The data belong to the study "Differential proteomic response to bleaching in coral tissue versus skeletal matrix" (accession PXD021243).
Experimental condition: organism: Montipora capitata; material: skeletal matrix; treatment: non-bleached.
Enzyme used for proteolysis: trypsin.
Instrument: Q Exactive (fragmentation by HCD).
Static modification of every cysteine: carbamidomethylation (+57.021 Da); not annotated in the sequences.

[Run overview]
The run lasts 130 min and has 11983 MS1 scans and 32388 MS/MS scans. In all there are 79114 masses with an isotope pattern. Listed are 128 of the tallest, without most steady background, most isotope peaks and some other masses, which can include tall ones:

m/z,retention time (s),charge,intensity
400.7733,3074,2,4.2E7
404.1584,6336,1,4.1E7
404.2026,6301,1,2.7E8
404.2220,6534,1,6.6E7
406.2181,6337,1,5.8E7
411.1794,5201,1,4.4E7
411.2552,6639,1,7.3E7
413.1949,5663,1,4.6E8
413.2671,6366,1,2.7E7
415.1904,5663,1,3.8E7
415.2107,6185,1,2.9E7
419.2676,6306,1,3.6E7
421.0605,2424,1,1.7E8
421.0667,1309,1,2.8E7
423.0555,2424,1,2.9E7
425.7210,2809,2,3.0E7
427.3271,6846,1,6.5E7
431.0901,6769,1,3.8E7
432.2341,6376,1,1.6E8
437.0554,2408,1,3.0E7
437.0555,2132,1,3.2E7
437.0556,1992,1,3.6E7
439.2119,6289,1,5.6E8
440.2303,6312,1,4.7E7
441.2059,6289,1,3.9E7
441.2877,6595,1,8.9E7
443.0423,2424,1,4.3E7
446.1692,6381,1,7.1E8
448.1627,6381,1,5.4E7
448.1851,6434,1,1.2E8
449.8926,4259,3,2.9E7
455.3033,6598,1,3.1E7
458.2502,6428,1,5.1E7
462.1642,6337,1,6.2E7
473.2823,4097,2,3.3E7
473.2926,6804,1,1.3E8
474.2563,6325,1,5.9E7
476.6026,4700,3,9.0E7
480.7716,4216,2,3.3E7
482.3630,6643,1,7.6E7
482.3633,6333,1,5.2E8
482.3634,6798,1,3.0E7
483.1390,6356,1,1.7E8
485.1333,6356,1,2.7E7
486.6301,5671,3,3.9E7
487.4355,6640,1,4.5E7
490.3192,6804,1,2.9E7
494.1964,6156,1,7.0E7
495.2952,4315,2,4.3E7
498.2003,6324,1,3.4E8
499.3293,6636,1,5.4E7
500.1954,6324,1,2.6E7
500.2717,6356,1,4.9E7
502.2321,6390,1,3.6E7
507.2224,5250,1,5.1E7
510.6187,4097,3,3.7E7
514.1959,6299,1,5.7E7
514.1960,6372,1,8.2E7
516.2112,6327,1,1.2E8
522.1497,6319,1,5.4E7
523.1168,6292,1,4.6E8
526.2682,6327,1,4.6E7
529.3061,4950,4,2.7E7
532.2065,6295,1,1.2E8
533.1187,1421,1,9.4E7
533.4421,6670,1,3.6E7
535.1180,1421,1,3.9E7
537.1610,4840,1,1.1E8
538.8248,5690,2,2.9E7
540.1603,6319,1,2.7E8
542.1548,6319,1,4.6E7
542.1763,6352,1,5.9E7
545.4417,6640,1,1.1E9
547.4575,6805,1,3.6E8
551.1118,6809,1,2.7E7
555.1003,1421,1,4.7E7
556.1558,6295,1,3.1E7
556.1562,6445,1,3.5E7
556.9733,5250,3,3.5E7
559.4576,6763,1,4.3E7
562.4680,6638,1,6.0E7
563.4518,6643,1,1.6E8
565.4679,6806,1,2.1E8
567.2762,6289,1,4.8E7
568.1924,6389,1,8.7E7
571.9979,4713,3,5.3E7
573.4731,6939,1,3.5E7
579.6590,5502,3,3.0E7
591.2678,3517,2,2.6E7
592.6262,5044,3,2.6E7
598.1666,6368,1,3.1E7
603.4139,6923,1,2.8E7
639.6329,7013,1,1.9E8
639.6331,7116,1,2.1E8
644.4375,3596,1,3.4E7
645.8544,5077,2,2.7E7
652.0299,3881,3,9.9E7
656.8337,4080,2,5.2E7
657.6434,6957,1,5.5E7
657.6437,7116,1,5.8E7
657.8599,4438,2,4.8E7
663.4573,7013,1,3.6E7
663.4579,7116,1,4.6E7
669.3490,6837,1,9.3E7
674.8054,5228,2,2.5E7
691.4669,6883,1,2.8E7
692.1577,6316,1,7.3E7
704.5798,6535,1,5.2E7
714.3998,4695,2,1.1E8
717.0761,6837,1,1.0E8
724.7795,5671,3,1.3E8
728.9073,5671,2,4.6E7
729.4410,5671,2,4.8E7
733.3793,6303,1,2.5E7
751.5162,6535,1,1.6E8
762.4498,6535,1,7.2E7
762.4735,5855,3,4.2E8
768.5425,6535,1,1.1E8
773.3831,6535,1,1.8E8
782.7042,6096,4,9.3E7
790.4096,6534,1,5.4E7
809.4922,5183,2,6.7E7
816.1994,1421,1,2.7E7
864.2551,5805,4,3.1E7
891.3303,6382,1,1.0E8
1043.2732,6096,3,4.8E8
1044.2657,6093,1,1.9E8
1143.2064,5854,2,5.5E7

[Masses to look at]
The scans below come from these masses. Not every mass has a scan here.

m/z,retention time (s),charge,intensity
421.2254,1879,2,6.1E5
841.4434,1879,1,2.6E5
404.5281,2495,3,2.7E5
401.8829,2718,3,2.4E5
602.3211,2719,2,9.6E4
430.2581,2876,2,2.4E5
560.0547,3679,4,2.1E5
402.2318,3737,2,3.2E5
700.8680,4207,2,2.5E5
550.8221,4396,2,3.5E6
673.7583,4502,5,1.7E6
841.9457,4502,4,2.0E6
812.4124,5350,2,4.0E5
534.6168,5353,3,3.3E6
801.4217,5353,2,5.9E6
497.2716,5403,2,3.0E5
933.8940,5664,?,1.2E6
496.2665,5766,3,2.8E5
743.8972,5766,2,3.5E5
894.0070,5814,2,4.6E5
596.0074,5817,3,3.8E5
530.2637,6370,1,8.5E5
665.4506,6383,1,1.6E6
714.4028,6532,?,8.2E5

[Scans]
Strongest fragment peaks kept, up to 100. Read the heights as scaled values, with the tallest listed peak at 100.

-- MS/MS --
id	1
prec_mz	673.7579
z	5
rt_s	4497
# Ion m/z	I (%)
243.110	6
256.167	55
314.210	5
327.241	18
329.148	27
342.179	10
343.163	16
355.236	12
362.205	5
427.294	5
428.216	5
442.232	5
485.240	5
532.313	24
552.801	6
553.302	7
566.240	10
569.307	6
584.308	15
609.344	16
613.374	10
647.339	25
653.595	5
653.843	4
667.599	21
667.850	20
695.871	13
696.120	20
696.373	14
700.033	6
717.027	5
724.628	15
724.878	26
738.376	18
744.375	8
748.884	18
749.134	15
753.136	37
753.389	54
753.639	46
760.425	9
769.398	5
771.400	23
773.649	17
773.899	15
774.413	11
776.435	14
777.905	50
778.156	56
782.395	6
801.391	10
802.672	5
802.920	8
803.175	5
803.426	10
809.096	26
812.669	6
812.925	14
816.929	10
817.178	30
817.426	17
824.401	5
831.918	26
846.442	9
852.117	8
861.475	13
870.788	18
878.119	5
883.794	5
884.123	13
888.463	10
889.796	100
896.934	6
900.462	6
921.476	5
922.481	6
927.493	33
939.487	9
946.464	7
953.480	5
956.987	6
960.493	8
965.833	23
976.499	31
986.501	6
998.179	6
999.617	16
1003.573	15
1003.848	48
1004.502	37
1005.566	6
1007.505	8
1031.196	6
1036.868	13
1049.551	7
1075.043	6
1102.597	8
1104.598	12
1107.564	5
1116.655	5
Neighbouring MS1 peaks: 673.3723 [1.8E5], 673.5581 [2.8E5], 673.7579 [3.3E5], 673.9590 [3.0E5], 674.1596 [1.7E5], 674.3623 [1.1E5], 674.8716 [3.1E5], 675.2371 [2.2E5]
Candidates:
1) VGVVNDLGGQLVDKGHINSDEIKDTIDGLNTK isolated at M+1 - 0.99
Fragment annotation: 362.205: y3, 532.313: y5, 647.339: y6, 760.425: y7, 861.475: y8, 976.499: y9, 1104.598: y10, 552.801: y10^2, 609.344: y11^2, 831.918: y15^2, 888.463: y16^2, 956.987: y17^2, 1049.551: y19^2, 700.033: y19^3, 738.376: y20^3, 771.400: y21^3, 809.096: y22^3, 870.788: y24^3, 889.796: y25^3, 927.493: y26^3, 965.833: y27^3, 1003.848: y28^3, 1036.868: y29^3, 256.167: b3, 355.236: b4, 584.308: b6, 939.487: b10, 921.476: b10-18, 327.241: a4, 243.110: internal GGQ, 329.148: internal VND, 343.163: internal NDL, 428.216: internal VVND, 442.232: internal VNDL, 553.302: y10^2 M+1, 922.481: b10-18 M+1

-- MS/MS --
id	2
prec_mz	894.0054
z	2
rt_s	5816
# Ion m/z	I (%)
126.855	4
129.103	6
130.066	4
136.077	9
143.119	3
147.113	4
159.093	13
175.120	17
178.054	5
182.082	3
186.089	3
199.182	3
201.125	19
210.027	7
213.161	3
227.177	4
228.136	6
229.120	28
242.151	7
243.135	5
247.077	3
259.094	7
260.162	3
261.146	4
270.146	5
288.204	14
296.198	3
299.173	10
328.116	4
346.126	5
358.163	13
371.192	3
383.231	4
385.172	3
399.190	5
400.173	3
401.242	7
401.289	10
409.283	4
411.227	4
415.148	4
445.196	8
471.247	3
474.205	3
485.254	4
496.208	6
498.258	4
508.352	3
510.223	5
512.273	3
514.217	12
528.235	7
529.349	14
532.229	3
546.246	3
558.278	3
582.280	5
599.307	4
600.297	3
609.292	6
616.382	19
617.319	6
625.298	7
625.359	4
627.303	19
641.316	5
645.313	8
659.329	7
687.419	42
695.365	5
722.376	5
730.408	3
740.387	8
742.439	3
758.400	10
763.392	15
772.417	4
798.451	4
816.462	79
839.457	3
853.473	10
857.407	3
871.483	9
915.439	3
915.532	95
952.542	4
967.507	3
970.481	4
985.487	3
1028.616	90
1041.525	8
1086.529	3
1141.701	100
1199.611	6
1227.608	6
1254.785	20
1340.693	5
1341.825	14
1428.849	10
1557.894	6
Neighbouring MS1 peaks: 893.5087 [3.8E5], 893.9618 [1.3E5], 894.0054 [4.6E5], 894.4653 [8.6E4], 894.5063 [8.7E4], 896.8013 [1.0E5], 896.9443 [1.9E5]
Candidates:
1) VEESSILLVEASQILR isolated at M+1 - 0.99
Fragment annotation: 175.120: y1, 288.204: y2, 401.289: y3, 529.349: y4, 616.382: y5, 687.419: y6, 816.462: y7, 915.532: y8, 1028.616: y9, 1141.701: y10, 1254.785: y11, 1341.825: y12, 1428.849: y13, 1557.894: y14, 229.120: b2, 358.163: b3, 445.196: b4, 532.229: b5, 645.313: b6, 758.400: b7, 871.483: b8, 798.451: y7-18, 514.217: b5-18, 627.303: b6-18, 740.387: b7-18, 853.473: b8-18, 952.542: b9-18, 201.125: a2, 617.319: a6, 730.408: a7, 199.182: internal IL-28, 213.161: internal LV, 227.177: internal IL, 242.151: internal QI, 259.094: internal EE, 328.116: internal EES-18, 346.126: internal EES, 401.242: internal SSIL

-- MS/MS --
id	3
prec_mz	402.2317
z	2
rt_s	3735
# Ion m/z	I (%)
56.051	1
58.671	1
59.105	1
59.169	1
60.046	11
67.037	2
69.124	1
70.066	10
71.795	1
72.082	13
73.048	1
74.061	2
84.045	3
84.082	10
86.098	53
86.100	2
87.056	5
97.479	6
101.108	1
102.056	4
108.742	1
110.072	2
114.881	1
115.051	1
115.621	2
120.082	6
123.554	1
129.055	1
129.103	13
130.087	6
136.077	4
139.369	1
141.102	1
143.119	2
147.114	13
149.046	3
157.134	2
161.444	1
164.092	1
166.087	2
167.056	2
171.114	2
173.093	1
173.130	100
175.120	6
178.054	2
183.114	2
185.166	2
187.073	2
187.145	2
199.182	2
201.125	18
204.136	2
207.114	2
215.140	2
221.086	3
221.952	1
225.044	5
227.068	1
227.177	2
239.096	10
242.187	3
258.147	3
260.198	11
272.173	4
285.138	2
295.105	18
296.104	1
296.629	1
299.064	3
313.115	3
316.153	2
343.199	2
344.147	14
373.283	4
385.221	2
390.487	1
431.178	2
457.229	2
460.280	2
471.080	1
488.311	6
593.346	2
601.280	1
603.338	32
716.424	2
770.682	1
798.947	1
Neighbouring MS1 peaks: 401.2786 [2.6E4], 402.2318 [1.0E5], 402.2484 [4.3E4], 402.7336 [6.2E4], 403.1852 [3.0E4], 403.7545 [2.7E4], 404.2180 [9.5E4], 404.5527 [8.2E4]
Candidates:
1) ISDDLIK - 0.95
Fragment annotation: 147.114: y1, 260.198: y2, 373.283: y3, 488.311: y4, 603.338: y5, 201.125: b2, 316.153: b3, 431.178: b4, 129.103: y1-18, 130.087: y1-17, 242.187: y2-18, 183.114: b2-18, 173.130: a2, 199.182: internal LI-28, 227.177: internal LI, 344.147: internal DDL, 457.229: internal DDLI, 60.046: imm S, 84.082: imm K-17, 86.098: imm L/I, 101.108: imm K

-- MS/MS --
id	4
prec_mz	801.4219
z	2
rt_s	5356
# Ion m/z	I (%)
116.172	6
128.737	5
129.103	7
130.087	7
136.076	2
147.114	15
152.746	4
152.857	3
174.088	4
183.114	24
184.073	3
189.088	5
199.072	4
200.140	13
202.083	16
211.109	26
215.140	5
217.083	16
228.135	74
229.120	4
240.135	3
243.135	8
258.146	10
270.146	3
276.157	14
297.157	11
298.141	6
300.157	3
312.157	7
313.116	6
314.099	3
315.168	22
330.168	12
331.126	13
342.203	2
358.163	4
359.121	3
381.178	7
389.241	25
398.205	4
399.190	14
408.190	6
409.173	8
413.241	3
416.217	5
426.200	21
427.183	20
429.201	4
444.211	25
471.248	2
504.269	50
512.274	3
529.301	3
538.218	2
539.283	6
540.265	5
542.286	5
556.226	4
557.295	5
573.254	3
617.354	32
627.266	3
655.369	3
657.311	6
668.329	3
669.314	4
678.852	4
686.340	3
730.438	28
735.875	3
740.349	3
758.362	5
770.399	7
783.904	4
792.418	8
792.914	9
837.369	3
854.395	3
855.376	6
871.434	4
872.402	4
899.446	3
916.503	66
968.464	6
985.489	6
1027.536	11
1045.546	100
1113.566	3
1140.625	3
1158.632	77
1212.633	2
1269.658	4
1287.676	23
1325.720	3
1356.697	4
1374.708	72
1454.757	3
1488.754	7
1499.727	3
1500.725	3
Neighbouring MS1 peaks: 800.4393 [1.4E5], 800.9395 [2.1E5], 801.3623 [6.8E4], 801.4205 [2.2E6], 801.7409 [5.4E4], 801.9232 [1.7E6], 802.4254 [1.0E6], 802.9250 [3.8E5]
Candidates:
1) LNSELEDALIDLEK - 0.99
Fragment annotation: 147.114: y1, 276.157: y2, 389.241: y3, 504.269: y4, 617.354: y5, 730.438: y6, 916.503: y8, 1045.546: y9, 1158.632: y10, 1287.676: y11, 1374.708: y12, 1488.754: y13, 228.135: b2, 315.168: b3, 444.211: b4, 557.295: b5, 686.340: b6, 872.402: b8, 985.489: b9, 129.103: y1-18, 130.087: y1-17, 258.146: y2-18, 1027.536: y9-18, 1140.625: y10-18, 1269.658: y11-18, 1356.697: y12-18, 678.852: y12-18^2, 735.875: y13-18^2, 211.109: b2-17, 297.157: b3-18, 298.141: b3-17, 426.200: b4-18, 427.183: b4-17, 539.283: b5-18, 540.265: b5-17, 668.329: b6-18, 669.314: b6-17, 854.395: b8-18, 855.376: b8-17, 968.464: b9-17, 200.140: a2, 416.217: a4, 529.301: a5, 792.418: precursor-18^2, 792.914: precursor-17^2, 174.088: internal NS-28, 184.073: internal NS-18, 189.088: internal SE-28, 199.072: internal SE-18, 202.083: internal NS, 215.140: internal EL-28, 217.083: internal SE, 229.120: internal ID, 243.135: internal EL, 300.157: internal DAL, 312.157: internal SEL-18, 313.116: internal NSE-18, 330.168: internal SEL, 331.126: internal NSE, 342.203: internal LID, 358.163: internal LED, 413.241: internal DALI, 429.201: internal LEDA, 471.248: internal IDLE

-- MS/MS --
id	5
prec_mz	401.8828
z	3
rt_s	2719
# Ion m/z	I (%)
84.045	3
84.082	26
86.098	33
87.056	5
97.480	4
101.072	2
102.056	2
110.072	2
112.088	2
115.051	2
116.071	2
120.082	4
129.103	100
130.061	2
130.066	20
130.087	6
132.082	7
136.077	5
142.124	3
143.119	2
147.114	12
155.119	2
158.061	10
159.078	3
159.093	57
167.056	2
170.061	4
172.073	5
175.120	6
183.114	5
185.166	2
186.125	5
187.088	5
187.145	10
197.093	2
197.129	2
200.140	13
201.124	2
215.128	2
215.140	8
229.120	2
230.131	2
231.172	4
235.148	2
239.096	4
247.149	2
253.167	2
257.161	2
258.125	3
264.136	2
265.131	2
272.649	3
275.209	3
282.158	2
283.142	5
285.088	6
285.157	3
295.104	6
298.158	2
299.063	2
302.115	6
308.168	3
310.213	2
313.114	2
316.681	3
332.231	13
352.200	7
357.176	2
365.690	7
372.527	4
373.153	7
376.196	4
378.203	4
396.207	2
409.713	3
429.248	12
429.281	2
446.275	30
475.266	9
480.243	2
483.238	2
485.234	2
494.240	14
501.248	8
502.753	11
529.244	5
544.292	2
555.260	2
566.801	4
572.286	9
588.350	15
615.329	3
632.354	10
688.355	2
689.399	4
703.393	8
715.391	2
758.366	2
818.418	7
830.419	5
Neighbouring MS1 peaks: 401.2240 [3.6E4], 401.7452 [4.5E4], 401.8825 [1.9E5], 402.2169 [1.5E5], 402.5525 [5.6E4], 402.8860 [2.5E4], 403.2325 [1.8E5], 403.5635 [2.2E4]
Candidates:
1) AKWDAWNGKK - 0.99
Fragment annotation: 147.114: y1, 275.209: y2, 332.231: y3, 446.275: y4, 632.354: y5, 316.681: y5^2, 703.393: y6, 352.200: y6^2, 818.418: y7, 409.713: y7^2, 502.753: y8^2, 566.801: y9^2, 378.203: y9^3, 200.140: b2, 501.248: b4, 572.286: b5, 758.366: b6, 129.103: y1-18, 130.087: y1-17, 429.248: y4-17, 215.128: y4-17^2, 615.329: y5-17, 308.168: y5-17^2, 494.240: y8-17^2, 183.114: b2-17, 483.238: b4-18, 555.260: b5-17, 544.292: a5, 396.207: precursor-17^3, 373.153: internal WDA, 84.082: imm K-17, 87.056: imm N, 159.093: imm W

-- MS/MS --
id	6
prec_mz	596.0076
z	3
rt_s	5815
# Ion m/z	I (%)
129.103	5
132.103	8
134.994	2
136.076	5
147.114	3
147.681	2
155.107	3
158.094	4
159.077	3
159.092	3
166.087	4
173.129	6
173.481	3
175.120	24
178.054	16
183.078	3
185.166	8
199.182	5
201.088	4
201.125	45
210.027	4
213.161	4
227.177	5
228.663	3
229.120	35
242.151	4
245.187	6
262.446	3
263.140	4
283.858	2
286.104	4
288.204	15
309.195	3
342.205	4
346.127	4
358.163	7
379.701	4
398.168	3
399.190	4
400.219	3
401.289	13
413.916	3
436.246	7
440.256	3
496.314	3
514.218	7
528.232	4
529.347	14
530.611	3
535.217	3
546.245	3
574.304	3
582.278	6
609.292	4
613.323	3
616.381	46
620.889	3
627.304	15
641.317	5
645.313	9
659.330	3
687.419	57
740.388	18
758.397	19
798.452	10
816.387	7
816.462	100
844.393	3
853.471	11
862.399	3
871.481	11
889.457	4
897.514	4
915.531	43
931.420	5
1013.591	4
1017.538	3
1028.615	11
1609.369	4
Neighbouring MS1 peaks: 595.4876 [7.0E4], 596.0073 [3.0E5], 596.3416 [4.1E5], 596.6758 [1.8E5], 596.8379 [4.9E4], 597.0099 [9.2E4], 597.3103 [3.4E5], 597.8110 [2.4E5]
Candidates:
1) VEESSILLVEASQILR - 0.99
Fragment annotation: 175.120: y1, 288.204: y2, 401.289: y3, 529.347: y4, 616.381: y5, 687.419: y6, 816.462: y7, 915.531: y8, 1028.615: y9, 229.120: b2, 358.163: b3, 645.313: b6, 758.397: b7, 871.481: b8, 158.094: y1-17, 798.452: y7-18, 400.219: y7-17^2, 897.514: y8-18, 514.218: b5-18, 627.304: b6-18, 740.388: b7-18, 853.471: b8-18, 201.125: a2, 159.077: internal AS, 183.078: internal EA-18, 185.166: internal LV-28, 199.182: internal IL-28, 201.088: internal EA, 213.161: internal LV, 227.177: internal IL, 242.151: internal QI, 342.205: internal LVE, 346.127: internal EES

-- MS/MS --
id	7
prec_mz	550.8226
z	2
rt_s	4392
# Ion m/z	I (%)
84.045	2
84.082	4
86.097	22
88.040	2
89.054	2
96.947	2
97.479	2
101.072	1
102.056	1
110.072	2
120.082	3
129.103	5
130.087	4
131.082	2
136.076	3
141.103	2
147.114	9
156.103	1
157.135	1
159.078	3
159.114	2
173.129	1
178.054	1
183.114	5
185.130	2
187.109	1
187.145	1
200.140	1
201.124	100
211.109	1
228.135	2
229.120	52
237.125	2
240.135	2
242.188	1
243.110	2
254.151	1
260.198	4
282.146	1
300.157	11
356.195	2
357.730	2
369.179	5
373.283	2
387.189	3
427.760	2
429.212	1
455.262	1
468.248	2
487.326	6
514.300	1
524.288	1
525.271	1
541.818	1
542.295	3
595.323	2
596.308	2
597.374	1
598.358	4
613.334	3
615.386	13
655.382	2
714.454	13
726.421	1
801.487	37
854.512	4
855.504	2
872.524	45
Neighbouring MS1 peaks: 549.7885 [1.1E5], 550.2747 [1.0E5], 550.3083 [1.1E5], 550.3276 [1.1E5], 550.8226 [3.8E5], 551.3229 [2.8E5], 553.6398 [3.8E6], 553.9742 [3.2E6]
Candidates:
1) DLASVQNLLK - 0.99
Fragment annotation: 147.114: y1, 260.198: y2, 373.283: y3, 487.326: y4, 615.386: y5, 714.454: y6, 357.730: y6^2, 801.487: y7, 872.524: y8, 229.120: b2, 300.157: b3, 387.189: b4, 129.103: y1-18, 130.087: y1-17, 242.188: y2-18, 598.358: y5-17, 854.512: y8-18, 855.504: y8-17, 427.760: y8-18^2, 211.109: b2-18, 282.146: b3-18, 369.179: b4-18, 468.248: b5-18, 596.308: b6-18, 88.040: a1, 201.124: a2, 541.818: precursor-18^2, 131.082: internal AS-28, 157.135: internal LA-28, 159.078: internal AS, 159.114: internal SV-28, 185.130: internal LA, 187.109: internal SV, 200.140: internal VQ-28, 228.135: internal VQ, 243.110: internal QN, 356.195: internal QNL, 429.212: internal SVQN, 455.262: internal VQNL, 84.045: imm Q-17, 84.082: imm K-17, 86.097: imm L/I, 101.072: imm Q

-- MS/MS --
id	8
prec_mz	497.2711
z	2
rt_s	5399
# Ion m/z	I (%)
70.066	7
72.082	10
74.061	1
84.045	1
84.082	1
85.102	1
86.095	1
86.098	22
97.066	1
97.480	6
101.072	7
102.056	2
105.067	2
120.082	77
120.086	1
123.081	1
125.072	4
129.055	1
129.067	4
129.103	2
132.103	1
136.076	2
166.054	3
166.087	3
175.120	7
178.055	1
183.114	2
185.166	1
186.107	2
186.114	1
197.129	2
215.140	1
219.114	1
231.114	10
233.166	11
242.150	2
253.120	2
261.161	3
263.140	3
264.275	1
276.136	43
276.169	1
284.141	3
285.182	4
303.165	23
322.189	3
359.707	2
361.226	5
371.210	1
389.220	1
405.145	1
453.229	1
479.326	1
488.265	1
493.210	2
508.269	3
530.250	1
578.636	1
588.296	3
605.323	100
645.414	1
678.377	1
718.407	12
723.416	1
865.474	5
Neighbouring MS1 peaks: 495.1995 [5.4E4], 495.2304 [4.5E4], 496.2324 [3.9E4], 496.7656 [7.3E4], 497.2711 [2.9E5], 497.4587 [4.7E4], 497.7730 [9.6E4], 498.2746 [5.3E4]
Candidates:
1) GAFLPWFR - 0.99
Fragment annotation: 175.120: y1, 322.189: y2, 508.269: y3, 605.323: y4, 303.165: y4^2, 718.407: y5, 359.707: y5^2, 865.474: y6, 129.067: b2, 276.136: b3, 389.220: b4, 588.296: y4-17, 371.210: b4-18, 101.072: a2, 361.226: a4, 488.265: precursor-18^2, 219.114: internal AF, 233.166: internal FL-28, 261.161: internal FL, 284.141: internal PW, 70.066: imm P, 86.098: imm L/I, 120.082: imm F

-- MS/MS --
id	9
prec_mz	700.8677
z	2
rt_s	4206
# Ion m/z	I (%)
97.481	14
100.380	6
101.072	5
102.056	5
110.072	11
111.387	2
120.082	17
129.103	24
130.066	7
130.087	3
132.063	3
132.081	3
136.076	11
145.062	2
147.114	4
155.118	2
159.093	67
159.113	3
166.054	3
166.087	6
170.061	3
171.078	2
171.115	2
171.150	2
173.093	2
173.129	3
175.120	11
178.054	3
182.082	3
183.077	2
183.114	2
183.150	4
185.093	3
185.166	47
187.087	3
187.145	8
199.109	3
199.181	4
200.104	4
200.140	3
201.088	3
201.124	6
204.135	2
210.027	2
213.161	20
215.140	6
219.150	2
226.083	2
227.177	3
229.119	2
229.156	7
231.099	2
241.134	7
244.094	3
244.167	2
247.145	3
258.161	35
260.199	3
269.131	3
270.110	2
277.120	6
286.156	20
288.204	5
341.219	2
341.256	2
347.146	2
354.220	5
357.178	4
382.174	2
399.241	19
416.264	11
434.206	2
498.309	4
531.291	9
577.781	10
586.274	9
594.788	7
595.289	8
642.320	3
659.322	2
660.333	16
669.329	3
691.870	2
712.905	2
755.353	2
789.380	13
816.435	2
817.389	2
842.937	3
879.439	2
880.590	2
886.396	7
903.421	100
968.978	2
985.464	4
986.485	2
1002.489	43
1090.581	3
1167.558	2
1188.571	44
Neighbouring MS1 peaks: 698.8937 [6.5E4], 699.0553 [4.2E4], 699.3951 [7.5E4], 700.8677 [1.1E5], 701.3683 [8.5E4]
Candidates:
1) LVWVNEEDQLR - 0.99
Fragment annotation: 175.120: y1, 288.204: y2, 416.264: y3, 531.291: y4, 660.333: y5, 789.380: y6, 903.421: y7, 1002.489: y8, 1188.571: y9, 594.788: y9^2, 213.161: b2, 399.241: b3, 498.309: b4, 985.464: b8, 642.320: y5-18, 886.396: y7-17, 586.274: y9-17^2, 185.166: a2, 226.083: internal NE-18, 244.094: internal NE, 258.161: internal VW-28, 286.156: internal VW, 357.178: internal DQL, 101.072: imm Q, 102.056: imm E, 159.093: imm W, 595.289: y9^2 M+1

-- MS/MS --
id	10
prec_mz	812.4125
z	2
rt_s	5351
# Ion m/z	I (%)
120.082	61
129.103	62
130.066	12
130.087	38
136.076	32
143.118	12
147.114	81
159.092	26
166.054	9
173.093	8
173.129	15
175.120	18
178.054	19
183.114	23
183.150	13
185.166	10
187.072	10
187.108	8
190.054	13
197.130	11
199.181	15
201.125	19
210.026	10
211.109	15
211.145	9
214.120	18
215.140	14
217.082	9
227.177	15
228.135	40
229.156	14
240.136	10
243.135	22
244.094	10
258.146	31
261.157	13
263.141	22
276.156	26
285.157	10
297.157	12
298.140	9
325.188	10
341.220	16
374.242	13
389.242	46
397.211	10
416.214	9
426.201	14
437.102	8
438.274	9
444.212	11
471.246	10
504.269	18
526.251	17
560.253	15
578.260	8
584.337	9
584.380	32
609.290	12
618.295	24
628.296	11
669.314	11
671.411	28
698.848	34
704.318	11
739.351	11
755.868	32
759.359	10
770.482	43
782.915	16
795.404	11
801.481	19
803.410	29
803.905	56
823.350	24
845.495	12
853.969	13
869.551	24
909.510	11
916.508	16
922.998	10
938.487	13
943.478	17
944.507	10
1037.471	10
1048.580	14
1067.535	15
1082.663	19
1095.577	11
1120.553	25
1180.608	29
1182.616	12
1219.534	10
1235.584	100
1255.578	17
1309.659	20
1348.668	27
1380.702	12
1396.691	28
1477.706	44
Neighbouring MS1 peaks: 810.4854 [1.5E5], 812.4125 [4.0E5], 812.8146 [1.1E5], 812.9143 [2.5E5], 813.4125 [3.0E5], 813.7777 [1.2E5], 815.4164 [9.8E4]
Relative to scan 4, the neutral mass is about 21.98 Da heavier. Shared peaks include that scan's b2, b4, y1, y2, y3, y4 and y8. Moved by the same mass: that scan's y9 to 1067.535, y10 to 1180.608, y11 to 1309.659, y12 to 1396.691.
Candidates:
1) LNSELEDALIDLEK + a sodium ion in place of a proton (+21.982 Da) (site open) - 0.90
Fragment annotation: 147.114: y1, 276.156: y2, 389.242: y3, 504.269: y4, 801.481: y7, 916.508: y8, 1067.535: y9, 1180.608: y10, 1309.659: y11, 1396.691: y12, 698.848: y12^2, 755.868: y13^2, 228.135: b2, 444.212: b4, 823.350: b7, 1120.553: b10, 1235.584: b11, 1348.668: b12, 1477.706: b13, 129.103: y1-18, 130.087: y1-17, 258.146: y2-18, 211.109: b2-17, 297.157: b3-18, 298.140: b3-17, 426.201: b4-18, 416.214: a4, 803.410: precursor-18^2, 803.905: precursor-17^2, 187.072: internal DA, 199.181: internal LI-28, 215.140: internal EL-28, 217.082: internal SE, 227.177: internal LI, 243.135: internal EL, 471.246: internal IDLE

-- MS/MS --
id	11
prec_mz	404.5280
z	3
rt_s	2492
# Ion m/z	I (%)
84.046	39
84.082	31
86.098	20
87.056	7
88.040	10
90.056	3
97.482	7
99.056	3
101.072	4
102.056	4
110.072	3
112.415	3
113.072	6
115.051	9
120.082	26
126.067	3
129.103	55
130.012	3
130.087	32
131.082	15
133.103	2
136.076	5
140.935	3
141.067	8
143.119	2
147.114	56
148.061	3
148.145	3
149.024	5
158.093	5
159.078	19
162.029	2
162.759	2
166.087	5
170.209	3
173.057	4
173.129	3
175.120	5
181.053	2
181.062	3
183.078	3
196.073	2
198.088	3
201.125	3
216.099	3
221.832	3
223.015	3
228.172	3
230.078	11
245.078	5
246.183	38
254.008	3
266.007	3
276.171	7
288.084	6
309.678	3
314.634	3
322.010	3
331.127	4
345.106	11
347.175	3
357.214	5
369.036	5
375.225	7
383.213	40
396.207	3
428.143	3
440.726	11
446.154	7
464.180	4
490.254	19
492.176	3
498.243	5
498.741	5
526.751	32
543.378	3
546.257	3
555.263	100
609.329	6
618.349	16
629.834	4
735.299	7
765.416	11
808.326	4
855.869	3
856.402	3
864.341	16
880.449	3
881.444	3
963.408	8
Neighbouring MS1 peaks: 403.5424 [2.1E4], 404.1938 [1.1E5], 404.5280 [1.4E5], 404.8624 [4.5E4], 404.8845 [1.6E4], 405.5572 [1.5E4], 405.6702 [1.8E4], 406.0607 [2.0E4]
Candidates: not identified

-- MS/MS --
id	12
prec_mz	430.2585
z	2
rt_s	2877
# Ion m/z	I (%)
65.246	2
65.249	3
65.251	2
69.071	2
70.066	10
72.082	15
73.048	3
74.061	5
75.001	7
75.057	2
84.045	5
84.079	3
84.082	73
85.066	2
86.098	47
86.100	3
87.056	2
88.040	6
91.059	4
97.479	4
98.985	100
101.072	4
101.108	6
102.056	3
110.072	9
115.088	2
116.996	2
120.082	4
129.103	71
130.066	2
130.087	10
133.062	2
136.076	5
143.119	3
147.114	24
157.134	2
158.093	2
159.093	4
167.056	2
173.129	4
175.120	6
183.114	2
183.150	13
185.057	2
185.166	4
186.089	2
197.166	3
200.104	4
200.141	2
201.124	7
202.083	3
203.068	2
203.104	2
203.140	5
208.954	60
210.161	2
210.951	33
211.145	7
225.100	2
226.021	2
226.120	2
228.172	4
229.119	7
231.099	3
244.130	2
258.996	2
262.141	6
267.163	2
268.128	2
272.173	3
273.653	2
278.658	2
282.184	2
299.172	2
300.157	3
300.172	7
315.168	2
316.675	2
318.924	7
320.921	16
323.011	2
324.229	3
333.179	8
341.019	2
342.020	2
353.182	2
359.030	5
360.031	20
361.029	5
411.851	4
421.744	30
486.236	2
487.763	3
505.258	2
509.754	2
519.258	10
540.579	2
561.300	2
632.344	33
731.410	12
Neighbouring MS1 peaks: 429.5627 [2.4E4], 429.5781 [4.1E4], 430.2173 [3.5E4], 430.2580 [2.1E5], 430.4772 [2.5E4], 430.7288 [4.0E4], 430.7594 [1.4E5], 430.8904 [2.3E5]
Candidates:
1) KVLWADK - 0.99
Fragment annotation: 147.114: y1, 262.141: y2, 333.179: y3, 519.258: y4, 632.344: y5, 316.675: y5^2, 731.410: y6, 228.172: b2, 129.103: y1-18, 130.087: y1-17, 244.130: y2-18, 315.168: y3-18, 210.161: b2-18, 211.145: b2-17, 324.229: b3-17, 101.108: a1, 421.744: precursor-17^2, 486.236: internal LWAD, 72.082: imm V, 84.082: imm K-17, 86.098: imm L/I, 88.040: imm D, 159.093: imm W

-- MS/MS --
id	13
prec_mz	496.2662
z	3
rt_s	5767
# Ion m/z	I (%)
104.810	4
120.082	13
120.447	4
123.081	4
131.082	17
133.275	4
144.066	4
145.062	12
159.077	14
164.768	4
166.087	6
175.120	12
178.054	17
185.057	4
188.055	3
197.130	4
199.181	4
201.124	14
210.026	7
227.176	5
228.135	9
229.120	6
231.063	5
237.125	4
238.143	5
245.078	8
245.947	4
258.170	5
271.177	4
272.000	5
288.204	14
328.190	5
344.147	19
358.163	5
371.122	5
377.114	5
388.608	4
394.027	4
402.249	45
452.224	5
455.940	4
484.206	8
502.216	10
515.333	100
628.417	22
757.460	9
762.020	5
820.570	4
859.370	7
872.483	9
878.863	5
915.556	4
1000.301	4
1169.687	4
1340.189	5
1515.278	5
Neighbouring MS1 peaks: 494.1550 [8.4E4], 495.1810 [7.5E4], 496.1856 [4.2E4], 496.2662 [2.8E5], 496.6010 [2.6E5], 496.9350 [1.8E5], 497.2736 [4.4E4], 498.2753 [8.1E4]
Candidates:
1) SAIDDLDEILNIR - 0.99
Fragment annotation: 175.120: y1, 288.204: y2, 402.249: y3, 515.333: y4, 258.170: y4^2, 628.417: y5, 757.460: y6, 872.483: y7, 159.077: b2, 502.216: b5, 859.370: b8, 271.177: y2-17, 484.206: b5-18, 131.082: a2, 199.181: internal IL-28, 201.124: internal ID-28, 227.176: internal IL, 228.135: internal LN, 229.120: internal ID, 231.063: internal DD, 245.078: internal DE, 344.147: internal IDD, 358.163: internal LDE

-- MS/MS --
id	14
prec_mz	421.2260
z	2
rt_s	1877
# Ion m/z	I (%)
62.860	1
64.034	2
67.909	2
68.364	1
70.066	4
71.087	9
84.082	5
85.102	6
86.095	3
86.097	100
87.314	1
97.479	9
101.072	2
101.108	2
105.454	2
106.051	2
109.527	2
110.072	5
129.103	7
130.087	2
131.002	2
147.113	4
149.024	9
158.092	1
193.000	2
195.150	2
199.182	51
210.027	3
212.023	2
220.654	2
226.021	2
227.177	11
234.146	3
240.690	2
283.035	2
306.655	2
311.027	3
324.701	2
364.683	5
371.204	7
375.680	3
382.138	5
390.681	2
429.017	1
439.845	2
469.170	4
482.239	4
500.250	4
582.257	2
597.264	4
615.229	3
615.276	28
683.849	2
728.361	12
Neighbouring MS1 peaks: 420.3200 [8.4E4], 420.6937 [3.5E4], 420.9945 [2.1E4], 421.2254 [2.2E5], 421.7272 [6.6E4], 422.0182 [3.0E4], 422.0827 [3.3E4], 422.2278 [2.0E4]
Candidates:
1) LLDEHSK - 0.95
Fragment annotation: 147.113: y1, 234.146: y2, 371.204: y3, 500.250: y4, 615.276: y5, 728.361: y6, 364.683: y6^2, 227.177: b2, 129.103: y1-18, 130.087: y1-17, 482.239: y4-18, 597.264: y5-18, 199.182: a2, 382.138: internal DEH, 469.170: internal DEHS, 84.082: imm K-17, 86.097: imm L/I, 101.108: imm K, 110.072: imm H

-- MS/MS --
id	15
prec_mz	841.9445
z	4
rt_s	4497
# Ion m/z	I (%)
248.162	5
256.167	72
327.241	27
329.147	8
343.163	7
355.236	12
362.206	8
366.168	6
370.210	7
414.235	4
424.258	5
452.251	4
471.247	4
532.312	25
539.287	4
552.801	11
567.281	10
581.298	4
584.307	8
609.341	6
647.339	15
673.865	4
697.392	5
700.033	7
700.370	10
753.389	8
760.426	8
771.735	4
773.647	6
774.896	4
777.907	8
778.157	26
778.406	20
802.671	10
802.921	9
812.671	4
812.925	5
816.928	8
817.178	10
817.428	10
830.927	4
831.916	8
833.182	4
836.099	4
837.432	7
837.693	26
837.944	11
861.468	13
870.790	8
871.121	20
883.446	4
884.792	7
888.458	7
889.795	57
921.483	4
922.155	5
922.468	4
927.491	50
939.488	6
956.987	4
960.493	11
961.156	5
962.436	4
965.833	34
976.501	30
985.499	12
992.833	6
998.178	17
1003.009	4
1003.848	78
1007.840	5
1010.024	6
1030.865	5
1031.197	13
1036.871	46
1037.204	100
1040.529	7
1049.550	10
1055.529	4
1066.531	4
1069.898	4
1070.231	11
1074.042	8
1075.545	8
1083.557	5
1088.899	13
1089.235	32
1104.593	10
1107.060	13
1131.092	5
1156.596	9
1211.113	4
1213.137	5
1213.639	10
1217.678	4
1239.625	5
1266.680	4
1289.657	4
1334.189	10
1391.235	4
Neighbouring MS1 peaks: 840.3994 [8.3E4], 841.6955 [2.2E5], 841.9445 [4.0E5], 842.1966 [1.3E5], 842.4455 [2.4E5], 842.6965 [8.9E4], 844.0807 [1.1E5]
Candidates:
1) VGVVNDLGGQLVDKGHINSDEIKDTIDGLNTK isolated at M+1 - 0.99
Fragment annotation: 248.162: y2, 362.206: y3, 532.312: y5, 647.339: y6, 760.426: y7, 861.468: y8, 976.501: y9, 1104.593: y10, 552.801: y10^2, 1217.678: y11, 609.341: y11^2, 673.865: y12^2, 774.896: y14^2, 831.916: y15^2, 888.458: y16^2, 956.987: y17^2, 985.499: y18^2, 1049.550: y19^2, 700.033: y19^3, 1107.060: y20^2, 1156.596: y21^2, 1213.137: y22^2, 870.790: y24^3, 1334.189: y25^2, 889.795: y25^3, 927.491: y26^3, 965.833: y27^3, 1003.848: y28^3, 1036.871: y29^3, 777.907: y29^4, 1069.898: y30^3, 802.671: y30^4, 1088.899: y31^3, 816.928: y31^4, 256.167: b3, 355.236: b4, 584.307: b6, 697.392: b7, 939.488: b10, 1266.680: b13, 1074.042: b21^2, 452.251: b5-17, 567.281: b6-17, 921.483: b10-18, 922.468: b10-17, 327.241: a4, 837.432: precursor-17^4, 329.147: internal VND, 343.163: internal NDL, 370.210: internal GVVN, 700.370: y19^3 M+1, 778.157: y29^4 M+1, 778.406: y29^4 M+2, 802.921: y30^4 M+1, 817.178: y31^4 M+1, 817.428: y31^4 M+2, 871.121: y24^3 M+1, 1037.204: y29^3 M+1, 1070.231: y30^3 M+1, 1089.235: y31^3 M+1, 1213.639: y22^2 M+1

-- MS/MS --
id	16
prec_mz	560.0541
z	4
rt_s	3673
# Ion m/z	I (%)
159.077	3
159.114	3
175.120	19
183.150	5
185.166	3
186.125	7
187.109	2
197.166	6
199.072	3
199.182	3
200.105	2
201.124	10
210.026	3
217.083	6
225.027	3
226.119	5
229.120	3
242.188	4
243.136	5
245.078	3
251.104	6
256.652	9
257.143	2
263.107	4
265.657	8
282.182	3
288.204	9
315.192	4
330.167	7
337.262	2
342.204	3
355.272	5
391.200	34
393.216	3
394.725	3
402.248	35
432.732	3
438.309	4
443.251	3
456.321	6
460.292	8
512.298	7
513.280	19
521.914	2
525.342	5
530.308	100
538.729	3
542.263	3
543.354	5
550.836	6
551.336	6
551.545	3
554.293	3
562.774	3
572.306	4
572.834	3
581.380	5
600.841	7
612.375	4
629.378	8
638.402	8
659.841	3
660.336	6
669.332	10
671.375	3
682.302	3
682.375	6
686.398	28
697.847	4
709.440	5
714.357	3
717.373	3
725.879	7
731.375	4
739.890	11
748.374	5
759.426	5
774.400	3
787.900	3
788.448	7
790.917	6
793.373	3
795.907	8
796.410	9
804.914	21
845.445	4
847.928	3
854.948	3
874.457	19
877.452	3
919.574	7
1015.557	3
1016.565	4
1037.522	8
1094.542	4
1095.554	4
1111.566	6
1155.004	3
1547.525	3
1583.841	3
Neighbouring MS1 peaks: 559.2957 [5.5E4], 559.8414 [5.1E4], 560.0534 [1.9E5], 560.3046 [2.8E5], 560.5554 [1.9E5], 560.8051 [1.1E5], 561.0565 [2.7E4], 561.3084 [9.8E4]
Candidates:
1) KLLTSSEDYGKDLTGVQNLR - 0.99
Fragment annotation: 175.120: y1, 288.204: y2, 402.248: y3, 530.308: y4, 265.657: y4^2, 629.378: y5, 315.192: y5^2, 686.398: y6, 1015.557: y9, 600.841: y11^2, 682.375: y12^2, 739.890: y13^2, 847.928: y15^2, 242.188: b2, 355.272: b3, 456.321: b4, 543.354: b5, 759.426: b7, 874.457: b8, 1037.522: b9, 1094.542: b10, 669.332: b12^2, 725.879: b13^2, 804.914: b15^2, 512.298: y4-18, 513.280: y4-17, 257.143: y4-17^2, 731.375: y13-17^2, 337.262: b3-18, 438.309: b4-18, 525.342: b5-18, 612.375: b6-18, 660.336: b12-18^2, 795.907: b15-18^2, 845.445: b16-18^2, 159.077: internal TG, 186.125: internal GK, 199.072: internal SE-18, 201.124: internal DL-28, 217.083: internal SE, 229.120: internal DL, 245.078: internal ED, 330.167: internal DLT, 796.410: b15-18^2 M+1, 1095.554: b10 M+1

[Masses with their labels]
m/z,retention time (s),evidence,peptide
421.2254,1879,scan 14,LLDEHSK
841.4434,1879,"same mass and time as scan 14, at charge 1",LLDEHSK
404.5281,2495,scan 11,unlabelled
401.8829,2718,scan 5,AKWDAWNGKK
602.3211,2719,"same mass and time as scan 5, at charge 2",AKWDAWNGKK
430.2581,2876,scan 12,KVLWADK
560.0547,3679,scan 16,KLLTSSEDYGKDLTGVQNLR
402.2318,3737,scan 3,ISDDLIK
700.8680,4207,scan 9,LVWVNEEDQLR
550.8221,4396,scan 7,DLASVQNLLK
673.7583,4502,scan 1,VGVVNDLGGQLVDKGHINSDEIKDTIDGLNTK isolated at M+1
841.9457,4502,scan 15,VGVVNDLGGQLVDKGHINSDEIKDTIDGLNTK isolated at M+1
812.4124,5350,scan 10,"LNSELEDALIDLEK and a sodium ion in place of a proton (+21.982 Da), position not fixed by the fragments"
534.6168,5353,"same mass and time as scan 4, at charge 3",LNSELEDALIDLEK
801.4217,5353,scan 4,LNSELEDALIDLEK
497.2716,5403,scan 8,GAFLPWFR
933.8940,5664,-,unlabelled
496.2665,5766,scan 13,SAIDDLDEILNIR
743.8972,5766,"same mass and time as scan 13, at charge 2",SAIDDLDEILNIR
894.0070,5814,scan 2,VEESSILLVEASQILR isolated at M+1
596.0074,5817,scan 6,VEESSILLVEASQILR
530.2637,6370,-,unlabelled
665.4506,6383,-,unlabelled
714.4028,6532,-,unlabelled